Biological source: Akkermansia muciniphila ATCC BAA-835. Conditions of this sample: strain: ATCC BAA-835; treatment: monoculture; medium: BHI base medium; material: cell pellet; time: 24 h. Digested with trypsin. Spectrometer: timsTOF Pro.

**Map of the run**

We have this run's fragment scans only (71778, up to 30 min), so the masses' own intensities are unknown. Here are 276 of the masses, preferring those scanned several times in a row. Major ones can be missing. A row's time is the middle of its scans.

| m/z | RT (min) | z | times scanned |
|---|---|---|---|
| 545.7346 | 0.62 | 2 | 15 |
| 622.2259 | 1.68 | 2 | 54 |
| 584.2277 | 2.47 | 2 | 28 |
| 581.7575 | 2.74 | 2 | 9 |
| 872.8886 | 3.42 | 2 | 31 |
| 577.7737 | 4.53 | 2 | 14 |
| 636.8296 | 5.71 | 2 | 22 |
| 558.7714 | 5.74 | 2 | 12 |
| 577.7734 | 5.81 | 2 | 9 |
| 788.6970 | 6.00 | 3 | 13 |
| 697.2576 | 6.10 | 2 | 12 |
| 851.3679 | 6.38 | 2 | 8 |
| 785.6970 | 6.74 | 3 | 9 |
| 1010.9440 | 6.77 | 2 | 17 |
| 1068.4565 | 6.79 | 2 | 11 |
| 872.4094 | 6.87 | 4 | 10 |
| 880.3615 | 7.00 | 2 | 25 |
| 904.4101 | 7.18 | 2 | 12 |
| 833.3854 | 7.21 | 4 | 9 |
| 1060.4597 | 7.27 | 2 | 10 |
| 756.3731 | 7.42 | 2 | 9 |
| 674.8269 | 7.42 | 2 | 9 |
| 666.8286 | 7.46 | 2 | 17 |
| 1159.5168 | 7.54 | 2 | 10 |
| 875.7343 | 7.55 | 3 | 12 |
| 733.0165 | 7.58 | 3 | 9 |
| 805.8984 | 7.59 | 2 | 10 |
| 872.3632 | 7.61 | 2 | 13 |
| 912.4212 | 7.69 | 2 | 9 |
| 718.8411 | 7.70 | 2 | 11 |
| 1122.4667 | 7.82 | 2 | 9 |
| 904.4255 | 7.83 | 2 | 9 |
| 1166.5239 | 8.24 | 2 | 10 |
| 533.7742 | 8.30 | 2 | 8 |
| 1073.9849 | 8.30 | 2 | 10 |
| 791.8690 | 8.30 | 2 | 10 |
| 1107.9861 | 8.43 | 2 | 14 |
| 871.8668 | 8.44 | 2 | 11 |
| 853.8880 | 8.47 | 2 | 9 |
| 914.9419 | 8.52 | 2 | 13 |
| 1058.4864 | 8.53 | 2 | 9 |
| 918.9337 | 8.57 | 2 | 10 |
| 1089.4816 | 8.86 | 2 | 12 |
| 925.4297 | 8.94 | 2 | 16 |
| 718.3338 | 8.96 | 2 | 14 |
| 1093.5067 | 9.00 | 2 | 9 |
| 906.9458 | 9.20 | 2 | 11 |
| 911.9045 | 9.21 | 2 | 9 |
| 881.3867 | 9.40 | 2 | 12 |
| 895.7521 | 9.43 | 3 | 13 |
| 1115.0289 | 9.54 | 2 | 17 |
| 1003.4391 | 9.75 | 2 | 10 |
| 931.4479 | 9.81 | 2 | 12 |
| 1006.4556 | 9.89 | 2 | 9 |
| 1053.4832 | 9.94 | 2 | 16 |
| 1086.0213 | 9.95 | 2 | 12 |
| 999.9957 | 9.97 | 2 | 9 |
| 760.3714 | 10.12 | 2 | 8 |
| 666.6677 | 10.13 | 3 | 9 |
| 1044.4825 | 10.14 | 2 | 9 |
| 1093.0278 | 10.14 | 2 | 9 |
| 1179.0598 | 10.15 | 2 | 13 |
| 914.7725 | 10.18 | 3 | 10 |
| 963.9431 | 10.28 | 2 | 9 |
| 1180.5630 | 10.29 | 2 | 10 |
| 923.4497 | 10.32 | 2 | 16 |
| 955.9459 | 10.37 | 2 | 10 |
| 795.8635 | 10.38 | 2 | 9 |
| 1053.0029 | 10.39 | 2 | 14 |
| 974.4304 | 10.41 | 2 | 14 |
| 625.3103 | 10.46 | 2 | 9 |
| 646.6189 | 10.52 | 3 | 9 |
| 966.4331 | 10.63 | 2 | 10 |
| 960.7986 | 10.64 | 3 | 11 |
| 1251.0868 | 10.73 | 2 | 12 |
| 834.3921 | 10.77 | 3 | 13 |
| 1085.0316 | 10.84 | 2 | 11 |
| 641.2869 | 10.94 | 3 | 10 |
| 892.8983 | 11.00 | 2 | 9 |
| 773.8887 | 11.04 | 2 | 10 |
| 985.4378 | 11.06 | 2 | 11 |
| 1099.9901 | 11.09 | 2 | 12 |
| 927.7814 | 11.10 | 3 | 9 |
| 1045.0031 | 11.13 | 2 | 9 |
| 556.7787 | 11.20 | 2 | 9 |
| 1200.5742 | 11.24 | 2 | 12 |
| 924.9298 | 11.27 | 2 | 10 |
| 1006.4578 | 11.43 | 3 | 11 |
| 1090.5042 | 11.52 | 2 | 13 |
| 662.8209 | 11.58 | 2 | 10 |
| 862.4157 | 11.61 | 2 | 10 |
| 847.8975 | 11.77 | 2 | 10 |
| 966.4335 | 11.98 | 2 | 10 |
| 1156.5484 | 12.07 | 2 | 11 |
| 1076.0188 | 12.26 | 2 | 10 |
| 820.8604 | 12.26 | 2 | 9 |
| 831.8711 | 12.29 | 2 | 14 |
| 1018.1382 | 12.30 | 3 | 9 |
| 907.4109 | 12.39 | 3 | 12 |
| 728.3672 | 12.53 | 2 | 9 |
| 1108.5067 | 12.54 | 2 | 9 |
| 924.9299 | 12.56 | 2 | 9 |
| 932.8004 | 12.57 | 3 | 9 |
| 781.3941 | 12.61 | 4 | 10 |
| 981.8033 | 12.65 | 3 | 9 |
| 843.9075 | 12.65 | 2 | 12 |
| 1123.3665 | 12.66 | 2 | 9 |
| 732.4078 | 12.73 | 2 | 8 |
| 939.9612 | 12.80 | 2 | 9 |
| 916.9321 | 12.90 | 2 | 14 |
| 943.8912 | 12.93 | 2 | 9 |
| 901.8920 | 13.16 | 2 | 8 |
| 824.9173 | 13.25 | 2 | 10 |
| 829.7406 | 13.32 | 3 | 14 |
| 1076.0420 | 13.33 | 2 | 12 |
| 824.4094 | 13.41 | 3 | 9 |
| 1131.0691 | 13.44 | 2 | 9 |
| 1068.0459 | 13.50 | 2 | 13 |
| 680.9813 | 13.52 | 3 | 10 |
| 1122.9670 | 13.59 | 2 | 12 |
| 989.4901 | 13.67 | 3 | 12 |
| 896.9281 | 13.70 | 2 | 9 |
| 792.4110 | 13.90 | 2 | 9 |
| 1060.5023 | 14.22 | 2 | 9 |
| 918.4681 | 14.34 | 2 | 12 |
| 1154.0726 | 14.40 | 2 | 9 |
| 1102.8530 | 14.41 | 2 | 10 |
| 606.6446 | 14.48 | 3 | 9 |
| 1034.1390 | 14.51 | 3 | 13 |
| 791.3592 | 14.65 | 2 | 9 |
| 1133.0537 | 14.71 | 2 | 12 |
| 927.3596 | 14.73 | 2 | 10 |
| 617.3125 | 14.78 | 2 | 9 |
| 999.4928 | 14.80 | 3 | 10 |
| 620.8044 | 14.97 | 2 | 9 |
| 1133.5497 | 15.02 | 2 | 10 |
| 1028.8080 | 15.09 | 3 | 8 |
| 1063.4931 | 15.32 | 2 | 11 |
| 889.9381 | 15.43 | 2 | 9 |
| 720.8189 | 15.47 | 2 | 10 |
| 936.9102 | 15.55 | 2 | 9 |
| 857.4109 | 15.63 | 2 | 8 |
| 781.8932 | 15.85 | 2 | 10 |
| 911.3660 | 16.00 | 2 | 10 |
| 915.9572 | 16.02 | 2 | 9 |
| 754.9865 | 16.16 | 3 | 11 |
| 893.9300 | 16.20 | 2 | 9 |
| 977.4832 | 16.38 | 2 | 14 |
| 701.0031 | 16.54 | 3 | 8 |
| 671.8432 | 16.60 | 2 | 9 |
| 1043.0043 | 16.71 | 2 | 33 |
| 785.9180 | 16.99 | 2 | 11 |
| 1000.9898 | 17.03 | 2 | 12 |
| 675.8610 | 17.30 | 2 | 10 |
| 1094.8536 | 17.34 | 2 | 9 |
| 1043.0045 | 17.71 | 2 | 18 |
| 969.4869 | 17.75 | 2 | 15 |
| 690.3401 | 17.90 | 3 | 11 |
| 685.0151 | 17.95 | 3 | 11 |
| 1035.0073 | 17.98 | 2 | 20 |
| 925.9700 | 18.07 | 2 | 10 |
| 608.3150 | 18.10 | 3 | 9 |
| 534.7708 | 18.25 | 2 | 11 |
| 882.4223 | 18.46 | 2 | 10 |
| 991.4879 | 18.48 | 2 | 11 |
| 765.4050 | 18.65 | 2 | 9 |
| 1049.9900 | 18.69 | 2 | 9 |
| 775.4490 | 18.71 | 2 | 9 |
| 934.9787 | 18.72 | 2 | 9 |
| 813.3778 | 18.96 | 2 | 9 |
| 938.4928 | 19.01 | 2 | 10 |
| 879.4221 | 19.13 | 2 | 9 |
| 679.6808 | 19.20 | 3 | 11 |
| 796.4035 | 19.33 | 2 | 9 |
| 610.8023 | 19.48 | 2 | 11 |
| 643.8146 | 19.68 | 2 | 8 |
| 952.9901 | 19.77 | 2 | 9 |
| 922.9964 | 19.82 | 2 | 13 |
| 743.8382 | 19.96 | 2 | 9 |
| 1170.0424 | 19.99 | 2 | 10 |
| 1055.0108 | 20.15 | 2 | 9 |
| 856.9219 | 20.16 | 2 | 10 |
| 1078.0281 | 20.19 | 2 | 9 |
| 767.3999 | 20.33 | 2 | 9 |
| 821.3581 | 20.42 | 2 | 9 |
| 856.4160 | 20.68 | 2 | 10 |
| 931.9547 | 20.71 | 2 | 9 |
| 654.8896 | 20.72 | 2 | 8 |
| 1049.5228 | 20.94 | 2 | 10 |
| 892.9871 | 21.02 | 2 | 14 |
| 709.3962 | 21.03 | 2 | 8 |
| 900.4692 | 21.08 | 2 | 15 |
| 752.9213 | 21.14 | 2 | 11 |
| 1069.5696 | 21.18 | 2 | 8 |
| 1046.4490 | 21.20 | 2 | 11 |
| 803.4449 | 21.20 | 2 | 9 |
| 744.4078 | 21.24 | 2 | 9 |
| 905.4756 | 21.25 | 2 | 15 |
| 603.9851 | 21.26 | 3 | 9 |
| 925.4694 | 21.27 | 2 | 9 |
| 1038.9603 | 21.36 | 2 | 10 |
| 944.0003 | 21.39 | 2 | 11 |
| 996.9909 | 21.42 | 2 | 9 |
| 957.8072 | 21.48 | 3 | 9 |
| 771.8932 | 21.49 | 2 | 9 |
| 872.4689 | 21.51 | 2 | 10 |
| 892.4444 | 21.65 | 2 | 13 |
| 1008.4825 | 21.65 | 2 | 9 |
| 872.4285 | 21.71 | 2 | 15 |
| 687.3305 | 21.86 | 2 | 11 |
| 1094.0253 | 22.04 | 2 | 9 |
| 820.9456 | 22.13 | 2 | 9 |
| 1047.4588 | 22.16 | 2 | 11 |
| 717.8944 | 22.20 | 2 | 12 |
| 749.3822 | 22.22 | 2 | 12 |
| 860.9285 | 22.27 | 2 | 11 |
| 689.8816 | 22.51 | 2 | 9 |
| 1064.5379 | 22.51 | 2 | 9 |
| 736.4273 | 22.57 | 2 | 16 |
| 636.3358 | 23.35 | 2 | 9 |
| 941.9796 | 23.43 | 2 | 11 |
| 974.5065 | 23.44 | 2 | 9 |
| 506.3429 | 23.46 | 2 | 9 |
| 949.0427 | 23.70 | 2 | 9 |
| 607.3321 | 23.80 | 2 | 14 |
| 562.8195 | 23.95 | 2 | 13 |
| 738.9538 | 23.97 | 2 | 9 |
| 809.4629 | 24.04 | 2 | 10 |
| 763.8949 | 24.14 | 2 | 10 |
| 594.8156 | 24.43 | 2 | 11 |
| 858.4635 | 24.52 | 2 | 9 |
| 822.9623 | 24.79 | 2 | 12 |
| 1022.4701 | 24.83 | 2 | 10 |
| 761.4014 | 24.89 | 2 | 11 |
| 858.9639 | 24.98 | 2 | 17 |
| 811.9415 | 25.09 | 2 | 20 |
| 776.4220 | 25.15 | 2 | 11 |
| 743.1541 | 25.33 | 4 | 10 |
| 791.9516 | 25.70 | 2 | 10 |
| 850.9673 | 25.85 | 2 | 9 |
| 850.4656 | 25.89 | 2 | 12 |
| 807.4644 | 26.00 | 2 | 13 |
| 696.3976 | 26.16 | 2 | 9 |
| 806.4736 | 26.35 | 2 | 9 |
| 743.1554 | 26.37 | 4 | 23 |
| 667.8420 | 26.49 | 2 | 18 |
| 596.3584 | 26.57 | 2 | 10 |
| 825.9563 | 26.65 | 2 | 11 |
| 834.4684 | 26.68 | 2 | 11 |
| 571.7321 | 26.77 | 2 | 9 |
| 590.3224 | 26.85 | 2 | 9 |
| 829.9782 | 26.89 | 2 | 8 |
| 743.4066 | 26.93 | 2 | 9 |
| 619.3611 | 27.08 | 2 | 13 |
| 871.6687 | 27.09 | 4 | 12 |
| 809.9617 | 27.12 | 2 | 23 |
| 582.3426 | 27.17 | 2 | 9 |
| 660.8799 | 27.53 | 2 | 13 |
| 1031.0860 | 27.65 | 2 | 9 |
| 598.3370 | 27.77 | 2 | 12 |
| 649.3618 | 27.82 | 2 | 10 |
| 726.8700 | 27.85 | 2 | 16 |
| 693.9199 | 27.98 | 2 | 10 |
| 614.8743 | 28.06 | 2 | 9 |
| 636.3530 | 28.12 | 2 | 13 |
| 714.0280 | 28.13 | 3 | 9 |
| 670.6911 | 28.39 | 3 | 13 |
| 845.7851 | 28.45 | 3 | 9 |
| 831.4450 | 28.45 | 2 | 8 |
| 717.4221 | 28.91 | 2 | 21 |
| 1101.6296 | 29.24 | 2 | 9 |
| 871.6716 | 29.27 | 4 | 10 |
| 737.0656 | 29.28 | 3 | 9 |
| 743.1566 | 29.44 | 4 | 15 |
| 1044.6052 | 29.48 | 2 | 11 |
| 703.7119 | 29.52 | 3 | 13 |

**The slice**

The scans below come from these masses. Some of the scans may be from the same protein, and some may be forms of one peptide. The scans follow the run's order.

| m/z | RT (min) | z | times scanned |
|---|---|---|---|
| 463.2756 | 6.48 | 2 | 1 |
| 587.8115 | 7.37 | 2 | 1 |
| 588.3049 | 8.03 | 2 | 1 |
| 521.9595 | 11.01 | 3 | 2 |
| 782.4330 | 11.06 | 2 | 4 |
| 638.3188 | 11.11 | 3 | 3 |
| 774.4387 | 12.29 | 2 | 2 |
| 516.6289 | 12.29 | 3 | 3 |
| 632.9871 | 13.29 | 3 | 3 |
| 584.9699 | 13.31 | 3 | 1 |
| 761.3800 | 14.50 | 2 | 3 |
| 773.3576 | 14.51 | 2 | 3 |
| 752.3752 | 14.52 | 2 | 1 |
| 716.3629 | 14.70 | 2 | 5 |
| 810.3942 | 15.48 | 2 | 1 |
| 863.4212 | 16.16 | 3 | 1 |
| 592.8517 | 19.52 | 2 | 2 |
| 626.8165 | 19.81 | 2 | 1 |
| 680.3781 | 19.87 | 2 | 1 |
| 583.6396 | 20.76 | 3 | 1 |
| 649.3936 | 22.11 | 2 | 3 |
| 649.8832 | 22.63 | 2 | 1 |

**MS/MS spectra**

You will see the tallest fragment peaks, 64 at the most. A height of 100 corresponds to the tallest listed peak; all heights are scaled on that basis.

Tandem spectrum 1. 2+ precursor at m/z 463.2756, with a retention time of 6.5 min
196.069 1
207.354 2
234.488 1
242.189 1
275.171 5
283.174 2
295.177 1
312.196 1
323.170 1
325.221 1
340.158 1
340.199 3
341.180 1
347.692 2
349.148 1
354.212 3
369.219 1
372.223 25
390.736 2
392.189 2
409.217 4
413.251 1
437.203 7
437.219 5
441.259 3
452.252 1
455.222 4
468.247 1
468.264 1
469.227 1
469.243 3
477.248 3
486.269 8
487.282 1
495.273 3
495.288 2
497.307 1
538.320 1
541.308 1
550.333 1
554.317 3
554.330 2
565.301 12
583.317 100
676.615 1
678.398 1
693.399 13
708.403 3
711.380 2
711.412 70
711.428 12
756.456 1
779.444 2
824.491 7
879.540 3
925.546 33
Fragment annotation: 275.171 (y3), 325.221 (b3-H2O), 340.158 (internal NPGA), 340.199 (internal KPN), 347.692 (y7-NH3++), 354.212 (y4-H2O), 372.223 (y4), 469.243 (y5-NH3), 486.269 (y5), 554.330 (b5), 583.317 (y6), 708.403 (b7), 711.412 (y7), 779.444 (b8), 824.491 (y8), 925.546 (parent)
First choice: TIKPNPGAK 99%

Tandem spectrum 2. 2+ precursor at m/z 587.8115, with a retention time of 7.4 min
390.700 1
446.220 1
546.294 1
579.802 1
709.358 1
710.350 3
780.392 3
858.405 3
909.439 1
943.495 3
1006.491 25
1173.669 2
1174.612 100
Fragment annotation: 858.405 (b9), 1174.612 (parent)
First choice: RLGNGESSGLGK 60%; else other 40%

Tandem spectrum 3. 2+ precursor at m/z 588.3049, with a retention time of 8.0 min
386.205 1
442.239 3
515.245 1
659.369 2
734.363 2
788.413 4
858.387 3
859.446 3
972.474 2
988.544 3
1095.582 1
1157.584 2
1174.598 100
Fragment annotation: 442.239 (b4), 515.245 (b11++), 734.363 (y8), 972.474 (b10)
First choice: RLGN(+0.98)GESSGLGK 75%; else other 25%

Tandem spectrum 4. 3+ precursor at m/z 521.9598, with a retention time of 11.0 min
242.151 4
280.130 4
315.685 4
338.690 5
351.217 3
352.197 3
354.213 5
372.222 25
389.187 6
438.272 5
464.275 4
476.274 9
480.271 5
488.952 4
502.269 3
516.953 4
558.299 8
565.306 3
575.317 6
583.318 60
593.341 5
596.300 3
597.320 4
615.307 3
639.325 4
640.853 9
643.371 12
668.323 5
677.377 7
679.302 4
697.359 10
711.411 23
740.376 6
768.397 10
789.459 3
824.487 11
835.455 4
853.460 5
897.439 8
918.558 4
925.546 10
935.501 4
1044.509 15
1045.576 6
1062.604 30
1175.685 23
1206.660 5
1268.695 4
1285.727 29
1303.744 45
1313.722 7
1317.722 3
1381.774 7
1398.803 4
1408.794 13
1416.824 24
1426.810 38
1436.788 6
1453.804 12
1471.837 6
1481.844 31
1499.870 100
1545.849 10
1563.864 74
Compared with scan 1, this peptide measures about 638.32 Da heavier. Recurring here: scan 1's y4, y6, y7 and y8.
Fragment annotation: 242.151 (internal LQ), 352.197 (internal LHT), 354.213 (y4-H2O), 372.222 (y4), 389.187 (b3), 438.272 (b4-CH4SO), 502.269 (b4), 583.318 (y6), 639.325 (b5), 643.371 (y12-H2O++), 711.411 (y7), 740.376 (b6), 789.459 (b7-CH4SO), 824.487 (y8), 835.455 (b7-H2O), 853.460 (b7), 925.546 (y9), 1045.576 (y10-NH3), 1062.604 (y10), 1175.685 (y11), 1285.727 (y12-H2O), 1303.744 (y12), 1398.803 (y13-H2O), 1416.824 (y13), 1563.864 (parent)
First choice: M(+15.99)LQLHTIKPNPGAK 99%

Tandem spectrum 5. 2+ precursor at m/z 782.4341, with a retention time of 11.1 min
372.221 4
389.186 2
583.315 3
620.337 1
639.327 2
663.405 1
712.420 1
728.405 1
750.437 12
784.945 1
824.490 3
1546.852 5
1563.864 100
Same neutral mass as scan 4, in a different charge state and at about the same time. Recurring here: that scan's b3, b5, y4, y6 and y8.
Fragment annotation: 372.221 (y4), 389.186 (b3), 583.315 (y6), 639.327 (b5), 750.437 (parent-CH4SO++), 824.490 (y8), 1563.864 (parent)
First choice: M(+15.99)LQLHTIKPNPGAK 90%

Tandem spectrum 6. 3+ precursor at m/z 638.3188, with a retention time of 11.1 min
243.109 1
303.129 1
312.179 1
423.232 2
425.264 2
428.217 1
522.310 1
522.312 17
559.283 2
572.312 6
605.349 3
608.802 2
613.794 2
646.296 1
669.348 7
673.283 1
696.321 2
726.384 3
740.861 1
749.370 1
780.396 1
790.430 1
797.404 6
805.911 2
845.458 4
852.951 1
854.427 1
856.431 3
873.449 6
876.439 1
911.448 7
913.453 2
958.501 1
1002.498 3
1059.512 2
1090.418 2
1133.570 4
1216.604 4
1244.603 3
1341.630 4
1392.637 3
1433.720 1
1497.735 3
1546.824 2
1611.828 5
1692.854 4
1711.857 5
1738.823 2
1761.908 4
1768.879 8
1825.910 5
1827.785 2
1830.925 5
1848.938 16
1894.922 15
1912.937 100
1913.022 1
Fragment annotation: 243.109 (internal GGQ), 303.129 (b4), 312.179 (y2), 425.264 (y3), 522.312 (y4), 572.312 (b6), 605.349 (y5-CH4SO), 613.794 (b13-H2O++), 669.348 (y5), 696.321 (b14++), 726.384 (b8), 740.861 (y13-NH3++), 749.370 (y13++), 790.430 (y7-CH4SO), 797.404 (y6), 805.911 (y14++), 845.458 (a9), 854.427 (y7), 856.431 (y15++), 873.449 (b9), 876.439 (y16-NH3++), 911.448 (y8), 913.453 (y17++), 1002.498 (b10), 1059.512 (b11), 1216.604 (a13), 1244.603 (b13), 1341.630 (y12), 1497.735 (y13), 1546.824 (y14-CH4SO), 1711.857 (y15), 1738.823 (b17), 1761.908 (y17-CH4SO), 1768.879 (y16), 1825.910 (y17), 1912.937 (parent)
First choice: SGGTIRPGFEGGQM(+15.99)PLHR 99%

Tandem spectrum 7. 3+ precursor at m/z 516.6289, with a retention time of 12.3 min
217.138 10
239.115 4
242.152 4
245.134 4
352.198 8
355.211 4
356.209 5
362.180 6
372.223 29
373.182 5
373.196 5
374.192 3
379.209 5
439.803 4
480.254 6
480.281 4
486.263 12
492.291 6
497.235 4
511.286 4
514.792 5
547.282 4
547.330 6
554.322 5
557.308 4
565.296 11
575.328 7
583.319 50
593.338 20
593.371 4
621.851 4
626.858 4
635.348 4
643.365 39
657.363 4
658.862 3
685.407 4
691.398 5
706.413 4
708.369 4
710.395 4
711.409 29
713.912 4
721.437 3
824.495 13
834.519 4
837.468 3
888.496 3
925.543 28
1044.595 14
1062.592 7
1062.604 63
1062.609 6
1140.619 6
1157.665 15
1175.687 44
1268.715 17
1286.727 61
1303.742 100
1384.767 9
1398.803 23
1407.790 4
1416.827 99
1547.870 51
Against scan 5, this peptide measures about 15.99 Da lighter. Recurring here: that scan's y4, y6 and y8.
Fragment annotation: 217.138 (a2), 239.115 (internal HT), 245.134 (b2), 352.198 (internal LHT), 356.209 (y7++), 372.223 (y4), 379.209 (internal QLH), 480.254 (internal QLHT), 486.263 (y5), 492.291 (internal LQLH), 583.319 (y6), 643.365 (y12-H2O++), 711.409 (y7), 824.495 (y8), 837.468 (b7), 925.543 (y9), 1044.595 (b9-H2O), 1062.604 (y10), 1062.609 (b9), 1157.665 (y11-H2O), 1175.687 (y11), 1286.727 (y12-NH3), 1303.742 (y12), 1398.803 (y13-H2O), 1416.827 (y13), 1547.870 (parent)
First choice: MLQLHTIKPNPGAK 99%

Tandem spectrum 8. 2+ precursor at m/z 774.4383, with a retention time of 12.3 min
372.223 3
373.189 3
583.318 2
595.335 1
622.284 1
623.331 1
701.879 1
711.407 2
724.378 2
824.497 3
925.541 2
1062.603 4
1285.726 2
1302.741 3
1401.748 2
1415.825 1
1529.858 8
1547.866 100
The same neutral mass as scan 7, at another charge and at about the same time. Shared peaks include that scan's b9, y4, y6, y7, y8 and y9.
Fragment annotation: 372.223 (y4), 373.189 (b3), 583.318 (y6), 595.335 (a5), 623.331 (b5), 711.407 (y7), 724.378 (b6), 824.497 (y8), 925.541 (y9), 1062.603 (b9), 1285.726 (y12-H2O), 1547.866 (parent)
First choice: MLQLHTIKPNPGAK 99%

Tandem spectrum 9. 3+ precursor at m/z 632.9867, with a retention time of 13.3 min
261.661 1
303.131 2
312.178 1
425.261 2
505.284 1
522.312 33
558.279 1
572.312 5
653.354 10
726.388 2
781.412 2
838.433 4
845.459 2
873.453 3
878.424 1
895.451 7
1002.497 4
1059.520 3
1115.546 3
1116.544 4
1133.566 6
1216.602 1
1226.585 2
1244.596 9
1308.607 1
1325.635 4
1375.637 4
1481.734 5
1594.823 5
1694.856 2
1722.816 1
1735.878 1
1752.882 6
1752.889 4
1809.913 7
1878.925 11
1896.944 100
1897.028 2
Against scan 6, the neutral mass is about 16.00 Da lighter. Shared peaks include scan 6's b8, b9, b10, b11, b13, y2, y3 and y4. Moved by the same mass: scan 6's b17 to 1722.816, y5 to 653.354, y6 to 781.412, y7 to 838.433, y8 to 895.451.
Fragment annotation: 261.661 (y4++), 303.131 (b4), 312.178 (y2), 425.261 (y3), 505.284 (y4-NH3), 522.312 (y4), 572.312 (b6), 653.354 (y5), 726.388 (b8), 781.412 (y6), 838.433 (y7), 845.459 (a9), 873.453 (b9), 878.424 (y8-NH3), 895.451 (y8), 1002.497 (b10), 1059.520 (b11), 1116.544 (b12), 1216.602 (a13), 1226.585 (b13-H2O), 1244.596 (b13), 1308.607 (y12-NH3), 1325.635 (y12), 1375.637 (b14), 1481.734 (y13), 1594.823 (y14), 1722.816 (b17), 1735.878 (y16-NH3), 1752.889 (y16), 1809.913 (y17), 1896.944 (parent)
First choice: SGGTIRPGFEGGQMPLHR 99%

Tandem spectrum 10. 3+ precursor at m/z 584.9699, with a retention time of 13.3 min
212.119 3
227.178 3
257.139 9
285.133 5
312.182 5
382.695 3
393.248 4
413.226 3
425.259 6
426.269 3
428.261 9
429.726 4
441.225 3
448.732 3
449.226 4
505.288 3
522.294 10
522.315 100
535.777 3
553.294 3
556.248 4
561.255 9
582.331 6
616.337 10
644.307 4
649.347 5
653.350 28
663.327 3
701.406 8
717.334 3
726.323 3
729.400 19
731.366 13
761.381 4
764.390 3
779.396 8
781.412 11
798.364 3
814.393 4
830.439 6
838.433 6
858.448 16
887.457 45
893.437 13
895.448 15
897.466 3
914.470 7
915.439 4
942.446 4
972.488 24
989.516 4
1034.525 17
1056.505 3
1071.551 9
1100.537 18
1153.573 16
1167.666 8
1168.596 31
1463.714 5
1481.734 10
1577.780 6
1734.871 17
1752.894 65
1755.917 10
Compared with scan 9, the neutral mass is about 144.05 Da lighter. Recurring here: that scan's y2, y3, y4, y5, y6, y7, y8 and y13. Shifted by that mass: scan 9's b6 to 428.261 (b4 here), b8 to 582.331 (b6 here), b9 to 729.400 (b7 here), b10 to 858.448 (b8 here), b12 to 972.488 (b10 here).
Fragment annotation: 312.182 (y2), 382.695 (y6-NH3++), 425.259 (y3), 428.261 (b4), 429.726 (b8++), 449.226 (b9-H2O++), 505.288 (y4-NH3), 522.315 (y4), 582.331 (b6), 653.350 (y5), 663.327 (y12++), 701.406 (a7), 729.400 (b7), 764.390 (y6-NH3), 781.412 (y6), 838.433 (y7), 858.448 (b8), 895.448 (y8), 897.466 (b9-H2O), 972.488 (b10), 1100.537 (b11), 1153.573 (y10-H2O), 1463.714 (y13-H2O), 1481.734 (y13), 1577.780 (y14-NH3), 1752.894 (parent)
First choice: GTIRPGFEGGQMPLHR 99%

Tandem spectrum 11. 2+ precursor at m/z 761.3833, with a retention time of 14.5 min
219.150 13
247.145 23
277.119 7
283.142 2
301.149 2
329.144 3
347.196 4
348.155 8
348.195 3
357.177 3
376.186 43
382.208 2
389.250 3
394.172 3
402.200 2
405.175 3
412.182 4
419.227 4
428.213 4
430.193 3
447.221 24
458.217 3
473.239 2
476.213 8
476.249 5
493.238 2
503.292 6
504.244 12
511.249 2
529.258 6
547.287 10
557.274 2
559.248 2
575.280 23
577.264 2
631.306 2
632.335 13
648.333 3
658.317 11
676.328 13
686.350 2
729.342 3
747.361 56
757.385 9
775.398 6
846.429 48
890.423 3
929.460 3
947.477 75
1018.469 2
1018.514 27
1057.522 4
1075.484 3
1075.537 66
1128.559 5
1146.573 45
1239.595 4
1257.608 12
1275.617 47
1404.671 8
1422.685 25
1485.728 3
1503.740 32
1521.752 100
Fragment annotation: 219.150 (a2), 247.145 (b2), 277.119 (internal FE), 301.149 (internal AGAT), 329.144 (internal EAGA), 348.155 (internal FEA), 348.195 (a3), 376.186 (b3), 389.250 (y3), 405.175 (internal FEAG), 419.227 (a4), 447.221 (b4), 476.249 (a5), 503.292 (y4), 504.244 (b5), 547.287 (a6), 557.274 (b6-H2O), 575.280 (b6), 632.335 (y5), 648.333 (a7), 658.317 (b7-H2O), 676.328 (b7), 747.361 (y6), 757.385 (b8-H2O), 775.398 (b8), 846.429 (y7), 890.423 (b9), 929.460 (y8-H2O), 947.477 (y8), 1018.514 (y9), 1057.522 (y10-H2O), 1075.537 (y10), 1128.559 (y11-H2O), 1146.573 (y11), 1257.608 (y12-H2O), 1275.617 (y12), 1404.671 (y13-H2O), 1422.685 (y13), 1521.752 (parent)
First choice: VFEAGATVDENTLR 90%

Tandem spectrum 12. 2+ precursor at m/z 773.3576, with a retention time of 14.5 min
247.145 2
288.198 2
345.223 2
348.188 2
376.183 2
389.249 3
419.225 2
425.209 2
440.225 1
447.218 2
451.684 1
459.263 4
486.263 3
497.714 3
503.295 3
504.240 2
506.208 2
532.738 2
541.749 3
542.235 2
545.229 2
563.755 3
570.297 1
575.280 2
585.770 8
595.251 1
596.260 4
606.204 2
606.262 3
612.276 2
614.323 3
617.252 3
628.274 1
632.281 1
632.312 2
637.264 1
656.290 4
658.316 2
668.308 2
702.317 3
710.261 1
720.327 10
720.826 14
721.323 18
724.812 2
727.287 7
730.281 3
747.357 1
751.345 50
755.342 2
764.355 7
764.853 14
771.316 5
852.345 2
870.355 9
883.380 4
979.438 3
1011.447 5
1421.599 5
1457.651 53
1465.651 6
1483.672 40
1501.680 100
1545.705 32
Fragment annotation: 247.145 (b2), 288.198 (y2), 348.188 (a3), 376.183 (b3), 389.249 (y3), 419.225 (a4), 447.218 (b4), 486.263 (y4-NH3), 503.295 (y4), 504.240 (b5), 541.749 (y10-NH3++), 575.280 (b6), 585.770 (y11++), 656.290 (y5), 658.316 (b7-H2O), 764.355 (parent-H2O++), 764.853 (parent-NH3++), 771.316 (y6), 1545.705 (parent)
First choice: VFEAGATVDENTLR and an aluminium ion in place of three protons (+23.958 Da), position not fixed by the fragments 40%; else other 60%

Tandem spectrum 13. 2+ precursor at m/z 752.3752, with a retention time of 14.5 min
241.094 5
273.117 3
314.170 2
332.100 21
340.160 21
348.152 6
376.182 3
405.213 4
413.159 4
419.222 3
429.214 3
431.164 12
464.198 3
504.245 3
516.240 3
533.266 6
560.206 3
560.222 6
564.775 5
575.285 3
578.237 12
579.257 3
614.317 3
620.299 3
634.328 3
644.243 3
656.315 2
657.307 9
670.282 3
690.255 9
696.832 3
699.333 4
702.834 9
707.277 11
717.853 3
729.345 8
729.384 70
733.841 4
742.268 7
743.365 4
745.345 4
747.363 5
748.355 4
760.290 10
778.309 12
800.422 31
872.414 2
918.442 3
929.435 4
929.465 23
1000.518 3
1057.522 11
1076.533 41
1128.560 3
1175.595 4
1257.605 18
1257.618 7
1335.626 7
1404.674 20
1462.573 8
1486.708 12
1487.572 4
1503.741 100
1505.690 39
Relative to scan 11, the neutral mass is about 18.02 Da lighter. Recurring here: scan 11's b3, b5, b6 and y6. Moved by the same mass: that scan's b9 to 872.414, y8 to 929.465, y9 to 1000.518, y10 to 1057.522, y11 to 1128.560.
Fragment annotation: 376.182 (b3), 429.214 (b4-H2O), 504.245 (b5), 575.285 (b6), 614.317 (y5-H2O), 620.299 (y12-H2O++), 702.834 (y13++), 729.345 (y6-H2O), 743.365 (parent-H2O++), 747.363 (y6), 872.414 (b9), 929.465 (y8), 1000.518 (y9), 1057.522 (y10), 1128.560 (y11), 1257.605 (y12), 1404.674 (y13), 1503.741 (parent)
First choice: VFEAGAT(-18.01)VDENTLR 65%; else VFEAGATVDENT(-18.01)LR 10%; else VFEAGATVD(-18.01)ENTLR 5%; else VFEAGATVDE(-18.01)NTLR 5%
The site of the modification is ambiguous.

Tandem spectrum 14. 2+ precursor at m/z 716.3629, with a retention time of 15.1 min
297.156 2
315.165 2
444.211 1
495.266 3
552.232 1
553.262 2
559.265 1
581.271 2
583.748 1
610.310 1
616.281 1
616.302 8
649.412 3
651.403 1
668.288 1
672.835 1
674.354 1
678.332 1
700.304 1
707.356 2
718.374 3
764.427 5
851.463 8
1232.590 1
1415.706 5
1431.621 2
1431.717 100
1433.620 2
Fragment annotation: 297.156 (b3-H2O), 315.165 (b3), 444.211 (b4), 581.271 (b5), 616.302 (y10++), 649.412 (y5), 668.288 (b6), 707.356 (parent-H2O++), 764.427 (y6), 851.463 (y7), 1431.717 (parent)
First choice: SLNEHSDFILTR 99%

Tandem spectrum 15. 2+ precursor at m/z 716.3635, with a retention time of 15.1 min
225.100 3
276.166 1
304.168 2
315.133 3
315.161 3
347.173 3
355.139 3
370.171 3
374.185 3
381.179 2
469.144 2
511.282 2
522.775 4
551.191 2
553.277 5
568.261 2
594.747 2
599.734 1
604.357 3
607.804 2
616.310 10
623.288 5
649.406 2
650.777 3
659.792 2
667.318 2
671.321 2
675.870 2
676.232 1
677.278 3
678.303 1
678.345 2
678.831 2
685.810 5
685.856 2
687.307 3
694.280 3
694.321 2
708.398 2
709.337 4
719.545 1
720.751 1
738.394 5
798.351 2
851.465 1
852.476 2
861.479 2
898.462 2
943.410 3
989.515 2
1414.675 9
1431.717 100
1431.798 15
The same precursor as scan 14 and at about the same time. Recurring here: that scan's y5, y7 and y10++.
Fragment annotation: 276.166 (y2), 616.310 (y10++), 649.406 (y5), 851.465 (y7)
First choice: SLNEHSDFILTR 90%

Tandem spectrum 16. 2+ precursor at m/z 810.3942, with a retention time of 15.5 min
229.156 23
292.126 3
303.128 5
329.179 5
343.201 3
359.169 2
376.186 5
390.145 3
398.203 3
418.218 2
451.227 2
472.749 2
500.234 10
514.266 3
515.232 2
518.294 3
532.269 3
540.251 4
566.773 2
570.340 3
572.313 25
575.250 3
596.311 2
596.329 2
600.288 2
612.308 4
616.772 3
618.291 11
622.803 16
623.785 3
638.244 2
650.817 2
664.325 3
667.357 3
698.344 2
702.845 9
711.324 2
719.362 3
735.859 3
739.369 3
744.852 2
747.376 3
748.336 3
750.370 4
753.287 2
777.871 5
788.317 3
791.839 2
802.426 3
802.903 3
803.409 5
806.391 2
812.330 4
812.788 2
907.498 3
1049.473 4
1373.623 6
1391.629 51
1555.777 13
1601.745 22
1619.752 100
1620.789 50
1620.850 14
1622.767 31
Against scan 6, the neutral mass is about 293.16 Da lighter. Shared peaks include scan 6's b4 and b6. Moved by the same mass: scan 6's y4 to 229.156 (y2 here), y5 to 376.186 (y3 here), y8 to 618.291 (y6 here).
Fragment annotation: 229.156 (y2), 303.128 (b4), 329.179 (internal GGTI), 376.186 (y3), 390.145 (internal GGQM(+15.99)), 398.203 (b5-H2O), 572.313 (b6), 618.291 (y6), 622.803 (b13++), 650.817 (y12-NH3++), 744.852 (b15++), 1373.623 (b14-H2O), 1391.629 (b14)
First choice: SGGTIRPGFEGGQM(+15.99)PL 85%; else other 15%

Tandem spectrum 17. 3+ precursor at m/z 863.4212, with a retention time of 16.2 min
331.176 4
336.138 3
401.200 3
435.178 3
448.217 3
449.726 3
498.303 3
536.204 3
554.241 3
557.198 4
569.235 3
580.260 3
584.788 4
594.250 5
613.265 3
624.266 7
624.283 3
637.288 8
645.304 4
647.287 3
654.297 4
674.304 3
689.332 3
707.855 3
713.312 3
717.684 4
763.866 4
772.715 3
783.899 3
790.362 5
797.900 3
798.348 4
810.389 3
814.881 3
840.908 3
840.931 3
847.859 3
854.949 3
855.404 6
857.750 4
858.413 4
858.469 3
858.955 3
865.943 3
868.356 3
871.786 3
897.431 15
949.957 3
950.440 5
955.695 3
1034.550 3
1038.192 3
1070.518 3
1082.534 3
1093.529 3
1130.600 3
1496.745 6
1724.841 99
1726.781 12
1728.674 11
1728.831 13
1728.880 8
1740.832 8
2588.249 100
Fragment annotation: 584.788 (y11++), 645.304 (b11-H2O++), 654.297 (b11++), 857.750 (parent-NH3+++), 897.431 (y8), 949.957 (y18++), 1740.832 (y16), 2588.249 (parent)
First choice: YIYIHGTNDTELLGTPASHGC(+57.02)IR 60%; else other 40%

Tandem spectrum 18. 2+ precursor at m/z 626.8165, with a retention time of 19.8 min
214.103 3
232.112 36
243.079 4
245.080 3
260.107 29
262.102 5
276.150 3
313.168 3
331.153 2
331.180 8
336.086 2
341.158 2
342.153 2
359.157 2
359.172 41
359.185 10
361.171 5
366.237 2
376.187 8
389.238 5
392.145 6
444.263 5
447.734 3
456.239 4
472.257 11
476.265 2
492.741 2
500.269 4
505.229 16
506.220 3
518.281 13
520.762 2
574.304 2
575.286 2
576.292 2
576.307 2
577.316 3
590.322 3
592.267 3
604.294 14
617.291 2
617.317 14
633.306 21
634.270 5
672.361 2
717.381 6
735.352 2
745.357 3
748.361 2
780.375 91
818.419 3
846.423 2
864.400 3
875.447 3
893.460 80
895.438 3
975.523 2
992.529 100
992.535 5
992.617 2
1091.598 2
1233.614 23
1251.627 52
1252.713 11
Fragment annotation: no ion series assigned
First choice: unassigned

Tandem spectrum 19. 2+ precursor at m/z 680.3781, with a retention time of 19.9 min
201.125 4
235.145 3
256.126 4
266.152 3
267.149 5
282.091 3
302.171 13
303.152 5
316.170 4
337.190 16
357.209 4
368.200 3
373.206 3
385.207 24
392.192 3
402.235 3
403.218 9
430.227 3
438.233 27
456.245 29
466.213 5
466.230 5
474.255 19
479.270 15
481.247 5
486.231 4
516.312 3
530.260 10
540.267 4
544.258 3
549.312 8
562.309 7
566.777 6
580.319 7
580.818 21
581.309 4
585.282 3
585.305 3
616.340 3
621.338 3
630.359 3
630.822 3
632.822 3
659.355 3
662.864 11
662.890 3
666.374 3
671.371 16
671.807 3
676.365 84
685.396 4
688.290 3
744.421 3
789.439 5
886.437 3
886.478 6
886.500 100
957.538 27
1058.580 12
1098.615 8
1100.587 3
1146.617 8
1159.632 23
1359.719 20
Fragment annotation: no ion series assigned
First choice: unassigned

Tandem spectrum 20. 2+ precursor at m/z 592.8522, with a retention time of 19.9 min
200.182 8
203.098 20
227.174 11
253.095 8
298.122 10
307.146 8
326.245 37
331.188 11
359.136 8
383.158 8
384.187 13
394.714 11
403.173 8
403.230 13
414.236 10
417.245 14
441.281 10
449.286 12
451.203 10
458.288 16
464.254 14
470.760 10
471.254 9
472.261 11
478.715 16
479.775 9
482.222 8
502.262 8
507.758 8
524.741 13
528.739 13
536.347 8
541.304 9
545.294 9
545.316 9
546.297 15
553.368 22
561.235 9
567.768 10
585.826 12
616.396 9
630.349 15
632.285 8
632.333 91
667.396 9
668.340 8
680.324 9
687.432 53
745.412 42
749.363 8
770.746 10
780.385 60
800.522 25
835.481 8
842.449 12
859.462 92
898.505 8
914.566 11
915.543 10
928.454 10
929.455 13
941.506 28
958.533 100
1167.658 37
Fragment annotation: 227.174 (b2), 326.245 (b3), 414.236 (internal VNLS), 417.245 (y3), 470.760 (y8-H2O++), 471.254 (y8-NH3++), 479.775 (y8++), 536.347 (b5-NH3), 545.294 (y4), 553.368 (b5), 632.333 (y5), 745.412 (y6), 842.449 (y7-NH3), 859.462 (y7), 941.506 (y8-NH3), 958.533 (y8)
First choice: LIVNLSQLER 99%

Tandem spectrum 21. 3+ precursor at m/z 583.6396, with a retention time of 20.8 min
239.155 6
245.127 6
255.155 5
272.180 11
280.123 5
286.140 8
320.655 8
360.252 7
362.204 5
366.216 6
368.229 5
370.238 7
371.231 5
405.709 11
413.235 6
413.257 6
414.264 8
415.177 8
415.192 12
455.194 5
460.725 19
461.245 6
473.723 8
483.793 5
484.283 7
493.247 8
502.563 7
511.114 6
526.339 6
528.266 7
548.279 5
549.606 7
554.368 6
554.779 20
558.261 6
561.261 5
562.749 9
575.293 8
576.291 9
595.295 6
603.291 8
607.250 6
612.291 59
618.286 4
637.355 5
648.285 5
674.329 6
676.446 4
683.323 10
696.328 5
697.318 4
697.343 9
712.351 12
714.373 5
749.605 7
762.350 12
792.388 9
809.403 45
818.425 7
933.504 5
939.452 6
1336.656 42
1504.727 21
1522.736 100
Fragment annotation: 286.140 (internal LDG), 413.257 (b3), 460.725 (y8-H2O++), 461.245 (y4), 526.339 (b4), 554.779 (y10++), 558.261 (y5-NH3), 575.293 (y5), 603.291 (y11-H2O++), 612.291 (y11++), 712.351 (y6), 792.388 (y7-NH3), 809.403 (y7), 818.425 (y14++), 1336.656 (y12), 1504.727 (y13-H2O), 1522.736 (y13)
First choice: ILWLDGLEPHNANTR 99%

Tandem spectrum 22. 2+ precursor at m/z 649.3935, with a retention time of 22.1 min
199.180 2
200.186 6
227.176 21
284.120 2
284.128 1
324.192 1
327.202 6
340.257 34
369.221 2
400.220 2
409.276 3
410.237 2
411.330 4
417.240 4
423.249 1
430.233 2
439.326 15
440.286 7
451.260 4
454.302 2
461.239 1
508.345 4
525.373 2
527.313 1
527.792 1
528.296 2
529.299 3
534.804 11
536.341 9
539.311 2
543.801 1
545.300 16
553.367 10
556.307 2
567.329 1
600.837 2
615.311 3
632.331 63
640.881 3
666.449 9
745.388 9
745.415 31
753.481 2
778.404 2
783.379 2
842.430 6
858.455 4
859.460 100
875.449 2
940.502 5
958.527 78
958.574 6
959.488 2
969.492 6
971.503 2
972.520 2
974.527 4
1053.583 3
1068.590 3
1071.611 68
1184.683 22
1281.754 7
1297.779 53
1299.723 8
Compared with scan 20, the neutral mass is about 113.08 Da heavier. The peaks in common include scan 20's b2, y3, y4, y5, y6, y7 and y8. Shifted by that mass: scan 20's b3 to 439.326 (b4 here), b5 to 666.449 (b6 here).
Fragment annotation: 199.180 (a2), 227.176 (b2), 327.202 (internal IVN), 340.257 (b3), 400.220 (y3-NH3), 411.330 (a4), 417.240 (y3), 430.233 (y7++), 439.326 (b4), 440.286 (internal LIVN), 525.373 (a5), 527.792 (y9-NH3++), 536.341 (b5-NH3), 545.300 (y4), 553.367 (b5), 615.311 (y5-NH3), 632.331 (y5), 640.881 (parent-NH3++), 666.449 (b6), 745.415 (y6), 753.481 (b7), 842.430 (y7-NH3), 859.460 (y7), 940.502 (y8-H2O), 958.527 (y8), 1053.583 (y9-H2O), 1071.611 (y9), 1184.683 (y10), 1297.779 (parent)
First choice: ILIVNLSQLER 99%

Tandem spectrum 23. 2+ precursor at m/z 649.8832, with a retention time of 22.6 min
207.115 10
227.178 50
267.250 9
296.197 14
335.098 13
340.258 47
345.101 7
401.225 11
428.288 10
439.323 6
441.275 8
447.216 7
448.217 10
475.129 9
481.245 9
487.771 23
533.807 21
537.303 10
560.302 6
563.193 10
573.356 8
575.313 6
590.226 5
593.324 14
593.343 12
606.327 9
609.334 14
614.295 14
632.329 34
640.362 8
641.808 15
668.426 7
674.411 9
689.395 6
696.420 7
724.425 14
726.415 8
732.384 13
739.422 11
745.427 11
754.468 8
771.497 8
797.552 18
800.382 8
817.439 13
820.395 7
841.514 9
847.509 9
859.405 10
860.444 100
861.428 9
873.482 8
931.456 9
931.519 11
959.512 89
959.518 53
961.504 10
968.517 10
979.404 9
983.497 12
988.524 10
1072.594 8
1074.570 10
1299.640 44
Relative to scan 22, this peptide measures about 0.98 Da heavier. Recurring here: scan 22's b2, b3, b4, y5 and y6. Shifted by that mass: scan 22's b7 to 754.468, y7 to 860.444, y8 to 959.518, y9 to 1072.594.
Fragment annotation: 227.178 (b2), 340.258 (b3), 439.323 (b4), 593.343 (y10++), 632.329 (y5), 745.427 (y6), 754.468 (b7), 860.444 (y7), 959.518 (y8), 1072.594 (y9)
First choice: ILIVN(+0.98)LSQLER 99%

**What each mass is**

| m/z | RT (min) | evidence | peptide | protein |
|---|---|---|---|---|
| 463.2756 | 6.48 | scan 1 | TIKPNPGAK | rplO |
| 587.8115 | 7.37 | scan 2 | RLGNGESSGLGK (uncertain) | rplO, if the peptide is right |
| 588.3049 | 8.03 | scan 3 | RLGN(+0.98)GESSGLGK (uncertain) | rplO, if the peptide is right |
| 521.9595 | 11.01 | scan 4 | M(+15.99)LQLHTIKPNPGAK | rplO |
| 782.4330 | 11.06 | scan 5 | M(+15.99)LQLHTIKPNPGAK | rplO |
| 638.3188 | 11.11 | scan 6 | SGGTIRPGFEGGQM(+15.99)PLHR | rplO |
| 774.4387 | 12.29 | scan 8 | MLQLHTIKPNPGAK | rplO |
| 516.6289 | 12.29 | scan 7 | MLQLHTIKPNPGAK | rplO |
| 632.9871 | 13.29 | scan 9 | SGGTIRPGFEGGQMPLHR | rplO |
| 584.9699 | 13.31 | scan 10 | GTIRPGFEGGQMPLHR | rplO |
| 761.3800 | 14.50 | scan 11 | VFEAGATVDENTLR | rplO |
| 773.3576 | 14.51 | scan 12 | VFEAGATVDENTLR with an aluminium ion in place of three protons (+23.958 Da) (unlocalised) (only a guess) | rplO, if the peptide is right |
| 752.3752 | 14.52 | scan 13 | VFEAGAT(-18.01)VDENTLR (site uncertain) | rplO |
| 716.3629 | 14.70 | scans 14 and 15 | SLNEHSDFILTR | ErfK/YbiS/YcfS/YnhG family protein (B2UM70) |
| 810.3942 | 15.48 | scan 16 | SGGTIRPGFEGGQM(+15.99)PL | rplO |
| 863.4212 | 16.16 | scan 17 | YIYIHGTNDTELLGTPASHGC(+57.02)IR (uncertain) | ErfK/YbiS/YcfS/YnhG family protein (B2UM70), if the peptide is right |
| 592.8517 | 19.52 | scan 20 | LIVNLSQLER | rplO |
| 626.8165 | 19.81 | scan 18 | unknown | - |
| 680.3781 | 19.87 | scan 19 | unknown | - |
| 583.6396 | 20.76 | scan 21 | ILWLDGLEPHNANTR | ErfK/YbiS/YcfS/YnhG family protein (B2UM70) |
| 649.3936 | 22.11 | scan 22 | ILIVNLSQLER | rplO |
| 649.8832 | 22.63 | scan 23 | ILIVN(+0.98)LSQLER | rplO |

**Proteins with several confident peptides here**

- Scans 1, 4, 5, 6, 7, 8, 9, 10, 11, 13, 16, 20, 22 and 23: 8 peptides of Large ribosomal subunit protein uL15 (rplO, B2UQM8). These scans cover residues 1-14, 43-60 and 76-100 of its 152 residues. Scans 2, 3 and 12 may belong here too.
- Scans 14, 15 and 21: 2 peptides of ErfK/YbiS/YcfS/YnhG family protein (Amuc_1696, B2UM70). These scans cover residues 82-108 of its 156 residues. Scan 17 may belong here too.